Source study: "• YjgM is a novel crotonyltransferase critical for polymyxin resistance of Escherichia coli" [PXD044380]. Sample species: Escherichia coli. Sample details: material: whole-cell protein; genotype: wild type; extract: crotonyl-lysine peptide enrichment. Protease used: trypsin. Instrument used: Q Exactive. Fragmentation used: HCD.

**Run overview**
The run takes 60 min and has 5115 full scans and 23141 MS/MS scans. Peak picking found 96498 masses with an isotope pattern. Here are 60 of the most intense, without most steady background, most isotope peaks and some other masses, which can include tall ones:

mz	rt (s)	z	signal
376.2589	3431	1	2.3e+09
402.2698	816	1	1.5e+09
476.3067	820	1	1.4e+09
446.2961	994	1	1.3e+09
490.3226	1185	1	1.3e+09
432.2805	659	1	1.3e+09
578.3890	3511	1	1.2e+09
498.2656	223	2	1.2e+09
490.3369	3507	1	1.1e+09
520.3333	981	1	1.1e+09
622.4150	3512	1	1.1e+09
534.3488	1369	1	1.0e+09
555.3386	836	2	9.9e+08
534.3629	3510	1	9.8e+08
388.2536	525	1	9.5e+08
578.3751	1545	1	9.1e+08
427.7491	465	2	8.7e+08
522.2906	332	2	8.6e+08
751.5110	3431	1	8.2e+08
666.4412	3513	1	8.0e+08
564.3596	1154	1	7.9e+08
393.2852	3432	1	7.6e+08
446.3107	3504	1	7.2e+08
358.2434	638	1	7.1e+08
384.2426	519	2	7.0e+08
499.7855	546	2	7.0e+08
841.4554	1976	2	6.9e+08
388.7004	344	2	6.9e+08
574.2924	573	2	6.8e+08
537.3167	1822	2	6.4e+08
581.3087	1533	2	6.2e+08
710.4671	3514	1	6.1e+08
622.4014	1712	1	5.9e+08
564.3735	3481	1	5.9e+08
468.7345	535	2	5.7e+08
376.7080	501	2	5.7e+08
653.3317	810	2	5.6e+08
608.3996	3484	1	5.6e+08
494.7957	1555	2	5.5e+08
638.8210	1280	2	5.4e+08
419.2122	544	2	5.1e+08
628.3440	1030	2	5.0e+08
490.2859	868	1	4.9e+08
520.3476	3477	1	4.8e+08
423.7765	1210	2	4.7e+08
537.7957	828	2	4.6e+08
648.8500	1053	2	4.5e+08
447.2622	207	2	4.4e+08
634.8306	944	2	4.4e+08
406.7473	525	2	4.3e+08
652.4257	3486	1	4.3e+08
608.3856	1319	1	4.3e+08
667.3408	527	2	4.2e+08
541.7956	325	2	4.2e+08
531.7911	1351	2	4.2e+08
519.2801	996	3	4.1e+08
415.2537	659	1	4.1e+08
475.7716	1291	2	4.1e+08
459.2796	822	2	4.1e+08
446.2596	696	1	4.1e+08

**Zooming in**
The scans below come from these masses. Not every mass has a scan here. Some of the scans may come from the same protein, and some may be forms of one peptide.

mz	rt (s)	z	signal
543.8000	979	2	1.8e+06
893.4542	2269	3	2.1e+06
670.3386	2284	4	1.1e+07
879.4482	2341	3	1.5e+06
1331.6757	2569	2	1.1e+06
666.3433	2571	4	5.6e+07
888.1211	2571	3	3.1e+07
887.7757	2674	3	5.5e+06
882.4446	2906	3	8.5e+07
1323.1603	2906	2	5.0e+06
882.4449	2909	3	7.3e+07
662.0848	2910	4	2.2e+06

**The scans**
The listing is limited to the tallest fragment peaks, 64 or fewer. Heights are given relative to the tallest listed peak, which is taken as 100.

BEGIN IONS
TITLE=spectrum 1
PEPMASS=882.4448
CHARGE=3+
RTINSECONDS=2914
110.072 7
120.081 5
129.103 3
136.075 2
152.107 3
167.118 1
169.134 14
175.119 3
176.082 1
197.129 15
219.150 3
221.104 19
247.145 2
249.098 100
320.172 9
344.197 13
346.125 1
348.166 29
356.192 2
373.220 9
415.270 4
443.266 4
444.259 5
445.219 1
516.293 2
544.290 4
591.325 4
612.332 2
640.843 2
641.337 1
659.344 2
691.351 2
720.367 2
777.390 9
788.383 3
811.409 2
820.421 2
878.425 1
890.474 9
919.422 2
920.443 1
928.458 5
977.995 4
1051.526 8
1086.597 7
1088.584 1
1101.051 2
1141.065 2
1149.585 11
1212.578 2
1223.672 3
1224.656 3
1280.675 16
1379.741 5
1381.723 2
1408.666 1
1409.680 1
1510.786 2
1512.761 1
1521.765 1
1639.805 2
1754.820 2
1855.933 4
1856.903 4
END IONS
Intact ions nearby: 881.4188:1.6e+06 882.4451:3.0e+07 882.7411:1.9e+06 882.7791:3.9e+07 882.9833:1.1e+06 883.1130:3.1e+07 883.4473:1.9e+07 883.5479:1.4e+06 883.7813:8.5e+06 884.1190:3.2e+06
Likeliest peptide: [Gln->pyro-Glu]-QHVPVFVTDEMVGHK[Crotonyl]LGEFAPTR
Estimated confidence: 99%
Source protein: Small ribosomal subunit protein uS19 (rpsS, P0A7U5)
Peaks accounted for:
| m/z | ion |
|---|---|
| 110.072 | Imm-H |
| 120.081 | Imm-F |
| 169.134 | internal VP-CO |
| 175.119 | y1 |
| 197.129 | internal VP |
| 219.150 | internal VF-CO |
| 221.104 | a2 |
| 247.145 | internal VF |
| 249.098 | b2 |
| 320.172 | a3 |
| 344.197 | internal PVF |
| 346.125 | internal TDE |
| 348.166 | b3 |
| 356.192 | y3-NH3 |
| 373.220 | y3 |
| 443.266 | internal VPVF |
| 444.259 | y4 |
| 445.219 | b4 |
| 516.293 | a5 |
| 544.290 | b5 |
| 591.325 | y5 |
| 612.332 | y10++ |
| 640.843 | y11++ |
| 659.344 | internal PVFVTD |
| 691.351 | b6 |
| 720.367 | y6 |
| 777.390 | y7 |
| 811.409 | y14-H2O++ |
| 820.421 | y14++ |
| 878.425 | b15++ |
| 890.474 | y8 |
| 928.458 | y16++ |
| 977.995 | y17++ |
| 1051.526 | y18++ |
| 1086.597 | y9 |
| 1101.051 | y19++ |
| 1141.065 | y20-NH3++ |
| 1149.585 | y20++ |
| 1280.675 | y11 |
| 1379.741 | y12 |
| 1510.786 | y13 |

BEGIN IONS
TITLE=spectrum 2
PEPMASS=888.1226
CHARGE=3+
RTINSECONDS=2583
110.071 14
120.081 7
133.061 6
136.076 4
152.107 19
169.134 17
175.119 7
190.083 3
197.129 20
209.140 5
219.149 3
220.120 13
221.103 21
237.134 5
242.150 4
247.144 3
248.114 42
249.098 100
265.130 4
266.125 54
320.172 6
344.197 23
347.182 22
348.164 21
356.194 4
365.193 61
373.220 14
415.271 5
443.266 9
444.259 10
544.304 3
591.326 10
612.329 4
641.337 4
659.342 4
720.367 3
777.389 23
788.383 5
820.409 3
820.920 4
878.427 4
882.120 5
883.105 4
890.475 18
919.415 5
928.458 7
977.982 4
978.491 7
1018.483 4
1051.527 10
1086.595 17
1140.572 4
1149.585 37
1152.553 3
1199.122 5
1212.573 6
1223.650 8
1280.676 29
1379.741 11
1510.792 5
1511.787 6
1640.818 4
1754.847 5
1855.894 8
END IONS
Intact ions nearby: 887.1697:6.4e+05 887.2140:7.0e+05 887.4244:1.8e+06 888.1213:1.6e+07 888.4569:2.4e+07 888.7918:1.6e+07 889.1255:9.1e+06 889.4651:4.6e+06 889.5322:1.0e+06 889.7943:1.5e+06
Compared with scan 1, this peptide measures about 17.03 Da heavier. The peaks in common include that scan's y11, y12, y13, y14++, y16++, y17++, y18++ and y20++. Moved by the same mass: that scan's b2 to 266.125, b3 to 365.193.
Likeliest peptide: QHVPVFVTDEMVGHK[Crotonyl]LGEFAPTR
Estimated confidence: 99%
Source protein: Small ribosomal subunit protein uS19 (rpsS, P0A7U5)
Peaks accounted for:
| m/z | ion |
|---|---|
| 110.071 | Imm-H |
| 120.081 | Imm-F |
| 169.134 | internal VP-CO |
| 175.119 | y1 |
| 197.129 | internal VP |
| 209.140 | internal HV-CO |
| 219.149 | internal VF-CO |
| 237.134 | internal HV |
| 247.144 | internal VF |
| 248.114 | b2-H2O |
| 249.098 | b2-NH3 |
| 266.125 | b2 |
| 344.197 | internal PVF |
| 347.182 | b3-H2O |
| 348.164 | b3-NH3 |
| 356.194 | y3-NH3 |
| 365.193 | b3 |
| 373.220 | y3 |
| 443.266 | internal VPVF |
| 444.259 | y4 |
| 591.326 | y5 |
| 612.329 | y10++ |
| 659.342 | internal PVFVTD |
| 720.367 | y6 |
| 777.389 | y7 |
| 820.409 | y14++ |
| 878.427 | b15-NH3++ |
| 882.120 | prec-H2O+++ |
| 890.475 | y8 |
| 928.458 | y16++ |
| 977.982 | y17++ |
| 978.491 | y17++ iso1 |
| 1051.527 | y18++ |
| 1086.595 | y9 |
| 1140.572 | y20-H2O++ |
| 1149.585 | y20++ |
| 1152.553 | b10 |
| 1199.122 | y21++ |
| 1223.650 | y10 |
| 1280.676 | y11 |
| 1379.741 | y12 |
| 1510.792 | y13 |
| 1511.787 | y13 iso1 |
| 1754.847 | y15 |
| 1855.894 | y16 |

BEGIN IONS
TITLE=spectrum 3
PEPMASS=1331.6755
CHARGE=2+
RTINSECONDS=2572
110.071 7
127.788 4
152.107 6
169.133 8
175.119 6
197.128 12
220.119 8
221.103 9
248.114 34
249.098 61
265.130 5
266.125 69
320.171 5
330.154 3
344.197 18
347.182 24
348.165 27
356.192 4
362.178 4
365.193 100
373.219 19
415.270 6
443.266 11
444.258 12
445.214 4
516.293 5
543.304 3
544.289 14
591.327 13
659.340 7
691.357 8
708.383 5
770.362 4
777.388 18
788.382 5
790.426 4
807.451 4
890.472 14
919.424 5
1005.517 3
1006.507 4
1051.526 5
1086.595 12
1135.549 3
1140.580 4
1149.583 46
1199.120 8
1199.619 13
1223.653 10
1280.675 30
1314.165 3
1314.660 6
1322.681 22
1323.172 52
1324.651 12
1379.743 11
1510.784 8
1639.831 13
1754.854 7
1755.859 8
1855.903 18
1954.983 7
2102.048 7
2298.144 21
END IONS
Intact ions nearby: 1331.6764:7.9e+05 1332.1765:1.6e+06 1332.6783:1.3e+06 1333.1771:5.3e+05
Same neutral mass as scan 2, at another charge and at about the same time. The peaks in common include that scan's y11, y12, y13, y15, y16, y18++, y20++ and y21++.
Likeliest peptide: QHVPVFVTDEMVGHK[Crotonyl]LGEFAPTR
Estimated confidence: 99%
Source protein: Small ribosomal subunit protein uS19 (rpsS, P0A7U5)
Peaks accounted for:
| m/z | ion |
|---|---|
| 110.071 | Imm-H |
| 169.133 | internal VP-CO |
| 175.119 | y1 |
| 197.128 | internal VP |
| 248.114 | b2-H2O |
| 249.098 | b2-NH3 |
| 266.125 | b2 |
| 344.197 | internal PVF |
| 347.182 | b3-H2O |
| 348.165 | b3-NH3 |
| 356.192 | y3-NH3 |
| 365.193 | b3 |
| 373.219 | y3 |
| 443.266 | internal VPVF |
| 444.258 | y4 |
| 543.304 | b5-H2O |
| 544.289 | b5-NH3 |
| 591.327 | y5 |
| 659.340 | internal PVFVTD |
| 691.357 | b6-NH3 |
| 708.383 | b6 |
| 777.388 | y7 |
| 790.426 | b7-NH3 |
| 807.451 | b7 |
| 890.472 | y8 |
| 1005.517 | b9-H2O |
| 1006.507 | b9-NH3 |
| 1051.526 | y18++ |
| 1086.595 | y9 |
| 1135.549 | b10-NH3 |
| 1140.580 | y20-H2O++ |
| 1149.583 | y20++ |
| 1199.120 | y21++ |
| 1199.619 | y21++ iso1 |
| 1223.653 | y10 |
| 1280.675 | y11 |
| 1322.681 | prec-H2O++ |
| 1323.172 | prec-NH3++ |
| 1379.743 | y12 |
| 1510.784 | y13 |
| 1639.831 | y14 |
| 1754.854 | y15 |
| 1755.859 | b15-NH3 |
| 1855.903 | y16 |
| 1954.983 | y17 |
| 2102.048 | y18 |
| 2298.144 | y20 |

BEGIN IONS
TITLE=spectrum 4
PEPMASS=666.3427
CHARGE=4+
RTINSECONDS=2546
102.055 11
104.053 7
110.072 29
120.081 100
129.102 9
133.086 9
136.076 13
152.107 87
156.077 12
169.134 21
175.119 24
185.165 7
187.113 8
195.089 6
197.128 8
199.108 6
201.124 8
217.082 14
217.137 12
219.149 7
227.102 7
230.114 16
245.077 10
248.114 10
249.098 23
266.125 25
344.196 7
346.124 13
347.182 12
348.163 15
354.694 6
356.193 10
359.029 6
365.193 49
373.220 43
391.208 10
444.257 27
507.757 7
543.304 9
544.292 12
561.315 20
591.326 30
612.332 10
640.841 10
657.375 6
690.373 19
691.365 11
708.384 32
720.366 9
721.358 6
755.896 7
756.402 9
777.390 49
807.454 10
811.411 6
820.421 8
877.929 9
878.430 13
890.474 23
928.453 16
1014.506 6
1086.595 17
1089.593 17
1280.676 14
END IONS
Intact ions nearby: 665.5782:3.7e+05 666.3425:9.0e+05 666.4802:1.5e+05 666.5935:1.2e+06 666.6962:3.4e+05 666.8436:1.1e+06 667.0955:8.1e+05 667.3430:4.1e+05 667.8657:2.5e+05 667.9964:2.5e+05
The same neutral mass as scan 2, in a different charge state. Shared peaks include scan 2's y6, y7, y8, y9, y10++, y11, y14++ and y16++.
Likeliest peptide: QHVPVFVTDEMVGHK[Crotonyl]LGEFAPTR
Estimated confidence: 99%
Source protein: Small ribosomal subunit protein uS19 (rpsS, P0A7U5)
Peaks accounted for:
| m/z | ion |
|---|---|
| 102.055 | Imm-E |
| 104.053 | Imm-M |
| 110.072 | Imm-H |
| 120.081 | Imm-F |
| 169.134 | internal VP-CO |
| 175.119 | y1 |
| 187.113 | y3++ |
| 195.089 | internal GH |
| 197.128 | internal VP |
| 199.108 | internal PT |
| 201.124 | internal VT |
| 217.082 | internal TD |
| 245.077 | internal DE |
| 248.114 | b2-H2O |
| 249.098 | b2-NH3 |
| 266.125 | b2 |
| 344.196 | internal PVF |
| 346.124 | internal TDE |
| 347.182 | b3-H2O |
| 348.163 | b3-NH3 |
| 354.694 | b6++ |
| 356.193 | y3-NH3 |
| 365.193 | b3 |
| 373.220 | y3 |
| 391.208 | internal GHK[Crotonyl] |
| 444.257 | y4 |
| 543.304 | b5-H2O |
| 544.292 | b5-NH3 |
| 561.315 | b5 |
| 591.326 | y5 |
| 612.332 | y10++ |
| 640.841 | y11++ |
| 690.373 | y12++ |
| 708.384 | b6 |
| 720.366 | y6 |
| 755.896 | y13++ |
| 756.402 | y13++ iso1 |
| 777.390 | y7 |
| 807.454 | b7 |
| 811.411 | y14-H2O++ |
| 820.421 | y14++ |
| 877.929 | y15++ |
| 878.430 | b15-NH3++ |
| 890.474 | y8 |
| 928.453 | y16++ |
| 1086.595 | y9 |
| 1280.676 | y11 |

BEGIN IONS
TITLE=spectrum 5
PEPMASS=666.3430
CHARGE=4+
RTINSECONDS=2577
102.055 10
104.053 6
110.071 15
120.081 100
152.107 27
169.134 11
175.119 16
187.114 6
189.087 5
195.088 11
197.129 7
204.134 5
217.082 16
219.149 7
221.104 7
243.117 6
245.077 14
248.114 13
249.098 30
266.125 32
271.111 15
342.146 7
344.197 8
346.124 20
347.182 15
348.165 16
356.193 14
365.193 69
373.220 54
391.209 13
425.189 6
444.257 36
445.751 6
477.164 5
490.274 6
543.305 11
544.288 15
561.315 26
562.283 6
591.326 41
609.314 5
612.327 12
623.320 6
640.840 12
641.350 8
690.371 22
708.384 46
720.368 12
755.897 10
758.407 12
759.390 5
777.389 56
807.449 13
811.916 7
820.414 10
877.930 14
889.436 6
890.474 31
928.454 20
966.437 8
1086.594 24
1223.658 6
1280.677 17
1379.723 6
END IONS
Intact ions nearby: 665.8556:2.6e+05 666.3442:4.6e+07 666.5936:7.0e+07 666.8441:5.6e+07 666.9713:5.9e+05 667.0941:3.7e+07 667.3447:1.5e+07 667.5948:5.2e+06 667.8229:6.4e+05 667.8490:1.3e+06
Same precursor as scan 4. The peaks in common include scan 4's y10++, y11, y11++, y12++, y13++, y14++, y15++ and y16++.
Likeliest peptide: QHVPVFVTDEMVGHK[Crotonyl]LGEFAPTR
Estimated confidence: 99%
Source protein: Small ribosomal subunit protein uS19 (rpsS, P0A7U5)
Peaks accounted for:
| m/z | ion |
|---|---|
| 102.055 | Imm-E |
| 104.053 | Imm-M |
| 110.071 | Imm-H |
| 120.081 | Imm-F |
| 169.134 | internal VP-CO |
| 175.119 | y1 |
| 187.114 | y3++ |
| 189.087 | internal TD-CO |
| 195.088 | internal GH |
| 197.129 | internal VP |
| 217.082 | internal TD |
| 245.077 | internal DE |
| 248.114 | b2-H2O |
| 249.098 | b2-NH3 |
| 266.125 | b2 |
| 344.197 | internal PVF |
| 346.124 | internal TDE |
| 347.182 | b3-H2O |
| 348.165 | b3-NH3 |
| 356.193 | y3-NH3 |
| 365.193 | b3 |
| 373.220 | y3 |
| 391.209 | internal GHK[Crotonyl] |
| 444.257 | y4 |
| 445.751 | b8-H2O++ |
| 477.164 | internal TDEM |
| 490.274 | internal VGHK[Crotonyl] |
| 543.305 | b5-H2O |
| 544.288 | b5-NH3 |
| 561.315 | b5 |
| 591.326 | y5 |
| 612.327 | y10++ |
| 640.840 | y11++ |
| 690.371 | y12++ |
| 708.384 | b6 |
| 720.368 | y6 |
| 755.897 | y13++ |
| 777.389 | y7 |
| 807.449 | b7 |
| 820.414 | y14++ |
| 877.930 | y15++ |
| 890.474 | y8 |
| 928.454 | y16++ |
| 1086.594 | y9 |
| 1223.658 | y10 |
| 1280.677 | y11 |

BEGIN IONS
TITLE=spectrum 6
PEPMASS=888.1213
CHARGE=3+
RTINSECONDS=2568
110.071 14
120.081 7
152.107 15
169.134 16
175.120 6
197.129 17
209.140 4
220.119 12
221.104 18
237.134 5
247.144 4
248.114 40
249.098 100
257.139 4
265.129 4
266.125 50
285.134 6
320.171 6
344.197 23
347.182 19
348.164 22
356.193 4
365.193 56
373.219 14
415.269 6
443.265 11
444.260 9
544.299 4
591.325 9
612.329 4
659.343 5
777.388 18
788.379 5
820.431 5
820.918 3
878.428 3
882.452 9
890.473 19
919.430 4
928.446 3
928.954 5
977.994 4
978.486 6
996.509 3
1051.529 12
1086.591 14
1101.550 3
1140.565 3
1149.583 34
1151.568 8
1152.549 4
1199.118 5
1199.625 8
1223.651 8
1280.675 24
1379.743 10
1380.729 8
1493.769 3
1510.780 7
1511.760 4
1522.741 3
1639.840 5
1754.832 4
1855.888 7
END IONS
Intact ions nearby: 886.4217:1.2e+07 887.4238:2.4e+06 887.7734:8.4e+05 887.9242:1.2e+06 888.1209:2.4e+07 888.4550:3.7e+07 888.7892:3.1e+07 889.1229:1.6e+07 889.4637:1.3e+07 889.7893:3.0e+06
Same neutral mass as scan 4, at another charge and at about the same time. Shared peaks include scan 4's y4, y5, y7, y8, y9, y10++, y11 and y16++.
Likeliest peptide: QHVPVFVTDEMVGHK[Crotonyl]LGEFAPTR
Estimated confidence: 99%
Source protein: Small ribosomal subunit protein uS19 (rpsS, P0A7U5)
Peaks accounted for:
| m/z | ion |
|---|---|
| 110.071 | Imm-H |
| 120.081 | Imm-F |
| 169.134 | internal VP-CO |
| 175.120 | y1 |
| 197.129 | internal VP |
| 209.140 | internal HV-CO |
| 237.134 | internal HV |
| 247.144 | internal VF |
| 248.114 | b2-H2O |
| 249.098 | b2-NH3 |
| 266.125 | b2 |
| 344.197 | internal PVF |
| 347.182 | b3-H2O |
| 348.164 | b3-NH3 |
| 356.193 | y3-NH3 |
| 365.193 | b3 |
| 373.219 | y3 |
| 443.265 | internal VPVF |
| 444.260 | y4 |
| 591.325 | y5 |
| 612.329 | y10++ |
| 659.343 | internal PVFVTD |
| 777.388 | y7 |
| 878.428 | b15-NH3++ |
| 882.452 | prec-NH3+++ |
| 890.473 | y8 |
| 928.446 | y16++ |
| 928.954 | y16++ iso1 |
| 977.994 | y17++ |
| 1051.529 | y18++ |
| 1086.591 | y9 |
| 1101.550 | b19-NH3++ |
| 1140.565 | y20-H2O++ |
| 1149.583 | y20++ |
| 1199.118 | y21++ |
| 1199.625 | y21++ iso1 |
| 1223.651 | y10 |
| 1280.675 | y11 |
| 1379.743 | y12 |
| 1493.769 | y13-NH3 |
| 1510.780 | y13 |
| 1639.840 | y14 |
| 1754.832 | y15 |
| 1855.888 | y16 |

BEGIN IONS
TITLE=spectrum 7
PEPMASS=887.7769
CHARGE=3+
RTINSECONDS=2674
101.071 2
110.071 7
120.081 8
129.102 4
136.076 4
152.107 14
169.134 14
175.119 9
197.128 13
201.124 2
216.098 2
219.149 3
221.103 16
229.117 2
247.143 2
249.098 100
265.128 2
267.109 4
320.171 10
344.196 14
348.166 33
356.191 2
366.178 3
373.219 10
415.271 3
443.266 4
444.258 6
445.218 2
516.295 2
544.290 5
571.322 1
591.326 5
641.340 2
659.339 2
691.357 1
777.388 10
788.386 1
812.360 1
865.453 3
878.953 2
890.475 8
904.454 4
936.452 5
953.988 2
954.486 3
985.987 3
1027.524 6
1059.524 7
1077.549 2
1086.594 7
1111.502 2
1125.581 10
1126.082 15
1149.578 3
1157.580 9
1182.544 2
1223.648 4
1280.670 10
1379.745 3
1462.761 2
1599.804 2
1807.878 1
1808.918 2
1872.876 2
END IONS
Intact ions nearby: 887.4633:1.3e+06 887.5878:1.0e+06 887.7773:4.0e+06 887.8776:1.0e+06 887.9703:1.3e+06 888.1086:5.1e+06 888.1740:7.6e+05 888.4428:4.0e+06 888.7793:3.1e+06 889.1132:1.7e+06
Compared with scan 1, the neutral mass is about 16.00 Da heavier. Recurring here: that scan's y3, y4, y5, y7, y8, y9, y11 and y12. Moved by the same mass, divided by the ion's charge: scan 1's y16++ to 936.452, y17++ to 985.987, y18++ to 1059.524, y20++ to 1157.580.
Likeliest peptide: [Gln->pyro-Glu]-QHVPVFVTDEM[Oxidation]VGHK[Crotonyl]LGEFAPTR
Estimated confidence: 99%
Source protein: Small ribosomal subunit protein uS19 (rpsS, P0A7U5)
Peaks accounted for:
| m/z | ion |
|---|---|
| 101.071 | Imm-Q |
| 110.071 | Imm-H |
| 120.081 | Imm-F |
| 169.134 | internal VP-CO |
| 175.119 | y1 |
| 197.128 | internal VP |
| 201.124 | internal VT |
| 219.149 | internal VF-CO |
| 221.103 | a2 |
| 247.143 | internal VF |
| 249.098 | b2 |
| 320.171 | a3 |
| 344.196 | internal PVF |
| 348.166 | b3 |
| 356.191 | y3-NH3 |
| 373.219 | y3 |
| 443.266 | internal VPVF |
| 444.258 | y4 |
| 445.218 | b4 |
| 516.295 | a5 |
| 544.290 | b5 |
| 591.326 | y5 |
| 659.339 | internal PVFVTD |
| 691.357 | b6 |
| 777.388 | y7 |
| 890.475 | y8 |
| 904.454 | y16-CH4SO++ |
| 936.452 | y16++ |
| 953.988 | y17-CH4SO++ |
| 954.486 | y17-CH4SO++ iso1 |
| 985.987 | y17++ |
| 1027.524 | y18-CH4SO++ |
| 1059.524 | y18++ |
| 1086.594 | y9 |
| 1125.581 | y20-CH4SO++ |
| 1126.082 | y20-CH4SO++ iso1 |
| 1157.580 | y20++ |
| 1223.648 | y10 |
| 1280.670 | y11 |
| 1379.745 | y12 |

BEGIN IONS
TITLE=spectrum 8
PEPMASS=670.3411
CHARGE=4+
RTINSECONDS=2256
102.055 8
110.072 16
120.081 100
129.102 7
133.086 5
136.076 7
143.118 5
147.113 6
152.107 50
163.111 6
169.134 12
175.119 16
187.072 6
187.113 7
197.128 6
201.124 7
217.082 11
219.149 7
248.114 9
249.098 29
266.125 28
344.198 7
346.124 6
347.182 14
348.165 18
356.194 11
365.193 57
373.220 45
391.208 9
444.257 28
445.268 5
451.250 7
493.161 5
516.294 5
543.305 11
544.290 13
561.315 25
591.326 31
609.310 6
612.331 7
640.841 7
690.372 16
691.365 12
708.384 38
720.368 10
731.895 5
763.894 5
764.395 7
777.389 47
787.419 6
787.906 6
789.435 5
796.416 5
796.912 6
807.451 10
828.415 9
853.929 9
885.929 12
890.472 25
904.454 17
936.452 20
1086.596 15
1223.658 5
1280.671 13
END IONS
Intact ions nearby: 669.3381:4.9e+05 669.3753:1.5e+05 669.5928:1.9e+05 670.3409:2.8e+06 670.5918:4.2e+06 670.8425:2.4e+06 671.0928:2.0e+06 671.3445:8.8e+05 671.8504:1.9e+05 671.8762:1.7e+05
Against scan 2, the neutral mass is about 15.99 Da heavier. Shared peaks include that scan's y5, y6, y7, y8, y9, y10, y10++ and y11. Shifted by that mass, divided by the ion's charge: that scan's y14++ to 828.415, y16++ to 936.452.
Likeliest peptide: QHVPVFVTDEM[Oxidation]VGHK[Crotonyl]LGEFAPTR
Estimated confidence: 99%
Source protein: Small ribosomal subunit protein uS19 (rpsS, P0A7U5)
Peaks accounted for:
| m/z | ion |
|---|---|
| 102.055 | Imm-E |
| 110.072 | Imm-H |
| 120.081 | Imm-F |
| 169.134 | internal VP-CO |
| 175.119 | y1 |
| 187.072 | internal GE |
| 187.113 | y3++ |
| 197.128 | internal VP |
| 201.124 | internal VT |
| 217.082 | internal TD |
| 248.114 | b2-H2O |
| 249.098 | b2-NH3 |
| 266.125 | b2 |
| 344.198 | internal PVF |
| 346.124 | internal TDE |
| 347.182 | b3-H2O |
| 348.165 | b3-NH3 |
| 356.194 | y3-NH3 |
| 365.193 | b3 |
| 373.220 | y3 |
| 391.208 | internal GHK[Crotonyl] |
| 444.257 | y4 |
| 493.161 | internal TDEM[Oxidation] |
| 543.305 | b5-H2O |
| 544.290 | b5-NH3 |
| 561.315 | b5 |
| 591.326 | y5 |
| 612.331 | y10++ |
| 640.841 | y11++ |
| 690.372 | y12++ |
| 708.384 | b6 |
| 720.368 | y6 |
| 731.895 | y13-CH4SO++ |
| 763.894 | y13++ |
| 764.395 | y13++ iso1 |
| 777.389 | y7 |
| 789.435 | b7-H2O |
| 796.416 | y14-CH4SO++ |
| 796.912 | y14-CH4SO++ iso1 |
| 807.451 | b7 |
| 828.415 | y14++ |
| 853.929 | y15-CH4SO++ |
| 885.929 | y15++ |
| 890.472 | y8 |
| 904.454 | y16-CH4SO++ |
| 936.452 | y16++ |
| 1086.596 | y9 |
| 1223.658 | y10 |
| 1280.671 | y11 |

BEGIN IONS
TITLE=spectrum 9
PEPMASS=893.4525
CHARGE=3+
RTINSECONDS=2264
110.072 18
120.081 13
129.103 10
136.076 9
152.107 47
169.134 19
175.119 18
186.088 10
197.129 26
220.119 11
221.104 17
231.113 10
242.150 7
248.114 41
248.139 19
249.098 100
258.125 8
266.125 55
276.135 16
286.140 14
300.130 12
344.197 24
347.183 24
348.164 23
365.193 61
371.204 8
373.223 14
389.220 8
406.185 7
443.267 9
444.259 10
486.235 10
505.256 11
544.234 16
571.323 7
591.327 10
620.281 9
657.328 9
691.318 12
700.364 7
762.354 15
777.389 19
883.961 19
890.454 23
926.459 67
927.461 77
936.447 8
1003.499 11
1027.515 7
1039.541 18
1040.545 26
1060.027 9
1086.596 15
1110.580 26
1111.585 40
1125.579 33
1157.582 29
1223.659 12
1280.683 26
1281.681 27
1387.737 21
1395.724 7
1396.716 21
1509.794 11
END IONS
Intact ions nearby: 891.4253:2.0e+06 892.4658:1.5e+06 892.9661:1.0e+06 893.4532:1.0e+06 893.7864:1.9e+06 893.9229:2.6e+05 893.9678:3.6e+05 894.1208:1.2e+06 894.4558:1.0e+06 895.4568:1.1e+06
The same neutral mass as scan 8, in a different charge state and at about the same time. Recurring here: scan 8's y3, y4, y5, y7, y9, y10, y11 and y16++.
Likeliest peptide: QHVPVFVTDEM[Oxidation]VGHK[Crotonyl]LGEFAPTR
Estimated confidence: 99%
Source protein: Small ribosomal subunit protein uS19 (rpsS, P0A7U5)
Peaks accounted for:
| m/z | ion |
|---|---|
| 110.072 | Imm-H |
| 120.081 | Imm-F |
| 169.134 | internal VP-CO |
| 175.119 | y1 |
| 197.129 | internal VP |
| 248.114 | b2-H2O |
| 249.098 | b2-NH3 |
| 266.125 | b2 |
| 344.197 | internal PVF |
| 347.183 | b3-H2O |
| 348.164 | b3-NH3 |
| 365.193 | b3 |
| 373.223 | y3 |
| 443.267 | internal VPVF |
| 444.259 | y4 |
| 591.327 | y5 |
| 777.389 | y7 |
| 936.447 | y16++ |
| 1086.596 | y9 |
| 1125.579 | y20-CH4SO++ |
| 1157.582 | y20++ |
| 1223.659 | y10 |
| 1280.683 | y11 |
| 1281.681 | y11 iso1 |

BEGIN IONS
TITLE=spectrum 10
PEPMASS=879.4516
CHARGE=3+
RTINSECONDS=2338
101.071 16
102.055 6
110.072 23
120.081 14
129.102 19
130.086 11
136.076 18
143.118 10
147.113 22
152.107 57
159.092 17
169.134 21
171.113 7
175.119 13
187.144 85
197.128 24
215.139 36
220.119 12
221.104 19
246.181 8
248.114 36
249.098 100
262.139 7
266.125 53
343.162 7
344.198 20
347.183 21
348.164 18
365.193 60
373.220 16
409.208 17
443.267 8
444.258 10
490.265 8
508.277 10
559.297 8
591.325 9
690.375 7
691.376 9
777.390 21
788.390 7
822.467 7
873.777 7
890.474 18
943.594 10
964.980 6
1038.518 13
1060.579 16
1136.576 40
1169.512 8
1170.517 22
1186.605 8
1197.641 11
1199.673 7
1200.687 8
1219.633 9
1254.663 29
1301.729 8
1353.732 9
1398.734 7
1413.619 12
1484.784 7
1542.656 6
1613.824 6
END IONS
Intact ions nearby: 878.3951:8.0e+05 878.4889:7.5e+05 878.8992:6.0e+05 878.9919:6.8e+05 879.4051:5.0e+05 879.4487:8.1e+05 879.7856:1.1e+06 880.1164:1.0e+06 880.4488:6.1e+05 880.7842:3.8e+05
Against scan 3, the neutral mass is about 26.00 Da lighter. Shared peaks include that scan's b2, b3, y1, y3, y4, y5, y7 and y8. Moved by the same mass: scan 3's y9 to 1060.579, y10 to 1197.641, y11 to 1254.663, y12 to 1353.732, y13 to 1484.784.
Likeliest peptide: QHVPVFVTDEMVGHK[Acetyl]LGEFAPTR
Estimated confidence: 90%
Source protein: Small ribosomal subunit protein uS19 (rpsS, P0A7U5)
Peaks accounted for:
| m/z | ion |
|---|---|
| 101.071 | a1 |
| 102.055 | Imm-E |
| 110.072 | Imm-H |
| 120.081 | Imm-F |
| 143.118 | Imm-K(ac) |
| 169.134 | internal VP-CO |
| 171.113 | internal LG |
| 175.119 | y1 |
| 197.128 | internal VP |
| 248.114 | b2-H2O |
| 249.098 | b2-NH3 |
| 266.125 | b2 |
| 344.198 | internal PVF |
| 347.183 | b3-H2O |
| 348.164 | b3-NH3 |
| 365.193 | b3 |
| 373.220 | y3 |
| 443.267 | internal VPVF |
| 444.258 | y4 |
| 591.325 | y5 |
| 690.375 | b6-H2O |
| 777.390 | y7 |
| 873.777 | prec-NH3+++ |
| 890.474 | y8 |
| 964.980 | y17++ |
| 1038.518 | y18++ |
| 1060.579 | y9 |
| 1136.576 | y20++ |
| 1197.641 | y10 |
| 1254.663 | y11 |
| 1353.732 | y12 |
| 1484.784 | y13 |
| 1613.824 | y14 |

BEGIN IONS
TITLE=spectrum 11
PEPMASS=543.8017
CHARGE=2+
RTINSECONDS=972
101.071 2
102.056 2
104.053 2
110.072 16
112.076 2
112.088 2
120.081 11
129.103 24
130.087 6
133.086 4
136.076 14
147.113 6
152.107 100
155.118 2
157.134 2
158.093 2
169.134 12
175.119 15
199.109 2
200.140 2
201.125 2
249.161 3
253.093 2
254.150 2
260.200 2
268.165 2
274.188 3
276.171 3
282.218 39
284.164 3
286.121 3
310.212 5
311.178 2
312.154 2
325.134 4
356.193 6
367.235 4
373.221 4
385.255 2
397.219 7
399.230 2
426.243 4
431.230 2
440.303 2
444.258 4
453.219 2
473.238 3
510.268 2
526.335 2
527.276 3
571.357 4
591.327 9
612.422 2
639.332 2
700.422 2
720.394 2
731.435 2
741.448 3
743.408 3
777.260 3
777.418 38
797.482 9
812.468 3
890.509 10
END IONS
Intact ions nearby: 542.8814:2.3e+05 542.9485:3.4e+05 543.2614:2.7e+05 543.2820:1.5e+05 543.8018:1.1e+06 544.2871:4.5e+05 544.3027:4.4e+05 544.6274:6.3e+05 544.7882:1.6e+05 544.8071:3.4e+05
Against scan 3, this peptide measures about 1575.75 Da lighter. Shared peaks include that scan's y1, y3, y4 and y5.
Likeliest peptide: K[Crotonyl]LGEFAPTR
Estimated confidence: 90%
Source protein: Small ribosomal subunit protein uS19 (rpsS, P0A7U5)
Peaks accounted for:
| m/z | ion |
|---|---|
| 102.056 | Imm-E |
| 112.088 | Imm-R-NH3 |
| 120.081 | Imm-F |
| 158.093 | y1-NH3 |
| 169.134 | a1 |
| 175.119 | y1 |
| 276.171 | y2 |
| 282.218 | a2 |
| 310.212 | b2 |
| 356.193 | y3-NH3 |
| 367.235 | b3 |
| 373.221 | y3 |
| 397.219 | b7-H2O++ |
| 426.243 | y4-H2O |
| 444.258 | y4 |
| 591.327 | y5 |

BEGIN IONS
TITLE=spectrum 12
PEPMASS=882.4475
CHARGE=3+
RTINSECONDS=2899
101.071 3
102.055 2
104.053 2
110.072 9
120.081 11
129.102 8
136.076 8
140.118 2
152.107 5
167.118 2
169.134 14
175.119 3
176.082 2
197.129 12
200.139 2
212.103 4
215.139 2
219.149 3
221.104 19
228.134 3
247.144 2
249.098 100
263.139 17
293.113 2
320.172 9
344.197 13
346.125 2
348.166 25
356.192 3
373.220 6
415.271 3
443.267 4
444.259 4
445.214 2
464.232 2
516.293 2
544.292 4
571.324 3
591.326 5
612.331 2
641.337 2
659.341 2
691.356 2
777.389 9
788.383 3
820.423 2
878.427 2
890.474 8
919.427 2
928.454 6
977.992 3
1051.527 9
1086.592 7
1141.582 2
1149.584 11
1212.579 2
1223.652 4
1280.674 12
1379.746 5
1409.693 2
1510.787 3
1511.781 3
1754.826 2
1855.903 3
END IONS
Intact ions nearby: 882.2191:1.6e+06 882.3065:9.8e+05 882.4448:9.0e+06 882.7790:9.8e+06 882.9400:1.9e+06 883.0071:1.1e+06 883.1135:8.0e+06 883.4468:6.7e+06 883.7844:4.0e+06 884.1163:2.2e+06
The same precursor as scan 1 and at about the same time. The peaks in common include scan 1's y11, y12, y13, y14++, y16++, y17++, y18++ and y20++.
Likeliest peptide: [Gln->pyro-Glu]-QHVPVFVTDEMVGHK[Crotonyl]LGEFAPTR
Estimated confidence: 99%
Source protein: Small ribosomal subunit protein uS19 (rpsS, P0A7U5)
Peaks accounted for:
| m/z | ion |
|---|---|
| 101.071 | Imm-Q |
| 102.055 | Imm-E |
| 104.053 | Imm-M |
| 110.072 | Imm-H |
| 120.081 | Imm-F |
| 169.134 | internal VP-CO |
| 175.119 | y1 |
| 197.129 | internal VP |
| 219.149 | internal VF-CO |
| 221.104 | a2 |
| 247.144 | internal VF |
| 249.098 | b2 |
| 320.172 | a3 |
| 344.197 | internal PVF |
| 346.125 | internal TDE |
| 348.166 | b3 |
| 356.192 | y3-NH3 |
| 373.220 | y3 |
| 443.267 | internal VPVF |
| 444.259 | y4 |
| 516.293 | a5 |
| 544.292 | b5 |
| 591.326 | y5 |
| 612.331 | y10++ |
| 659.341 | internal PVFVTD |
| 691.356 | b6 |
| 777.389 | y7 |
| 820.423 | y14++ |
| 878.427 | b15++ |
| 890.474 | y8 |
| 928.454 | y16++ |
| 977.992 | y17++ |
| 1051.527 | y18++ |
| 1086.592 | y9 |
| 1149.584 | y20++ |
| 1223.652 | y10 |
| 1280.674 | y11 |
| 1379.746 | y12 |
| 1510.787 | y13 |
| 1511.781 | y13 iso1 |
| 1855.903 | y16 |

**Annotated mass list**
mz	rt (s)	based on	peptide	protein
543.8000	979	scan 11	K[Crotonyl]LGEFAPTR	rpsS
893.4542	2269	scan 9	QHVPVFVTDEM[Oxidation]VGHK[Crotonyl]LGEFAPTR	rpsS
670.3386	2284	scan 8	QHVPVFVTDEM[Oxidation]VGHK[Crotonyl]LGEFAPTR	rpsS
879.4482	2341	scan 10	QHVPVFVTDEMVGHK[Acetyl]LGEFAPTR	rpsS
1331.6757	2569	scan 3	QHVPVFVTDEMVGHK[Crotonyl]LGEFAPTR	rpsS
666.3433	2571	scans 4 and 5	QHVPVFVTDEMVGHK[Crotonyl]LGEFAPTR	rpsS
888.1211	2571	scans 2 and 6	QHVPVFVTDEMVGHK[Crotonyl]LGEFAPTR	rpsS
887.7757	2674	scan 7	[Gln->pyro-Glu]-QHVPVFVTDEM[Oxidation]VGHK[Crotonyl]LGEFAPTR	rpsS
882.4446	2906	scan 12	[Gln->pyro-Glu]-QHVPVFVTDEMVGHK[Crotonyl]LGEFAPTR	rpsS
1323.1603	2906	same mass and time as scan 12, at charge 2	[Gln->pyro-Glu]-QHVPVFVTDEMVGHK[Crotonyl]LGEFAPTR	rpsS
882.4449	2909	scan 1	[Gln->pyro-Glu]-QHVPVFVTDEMVGHK[Crotonyl]LGEFAPTR	rpsS
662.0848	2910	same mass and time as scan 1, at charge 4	[Gln->pyro-Glu]-QHVPVFVTDEMVGHK[Crotonyl]LGEFAPTR	rpsS

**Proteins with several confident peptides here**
- Scans 1, 2, 3, 4, 5, 6, 7, 8, 9, 10, 11 and 12: 2 peptides of Small ribosomal subunit protein uS19 (rpsS, P0A7U5). These scans cover residues 56-78 of its 92 residues.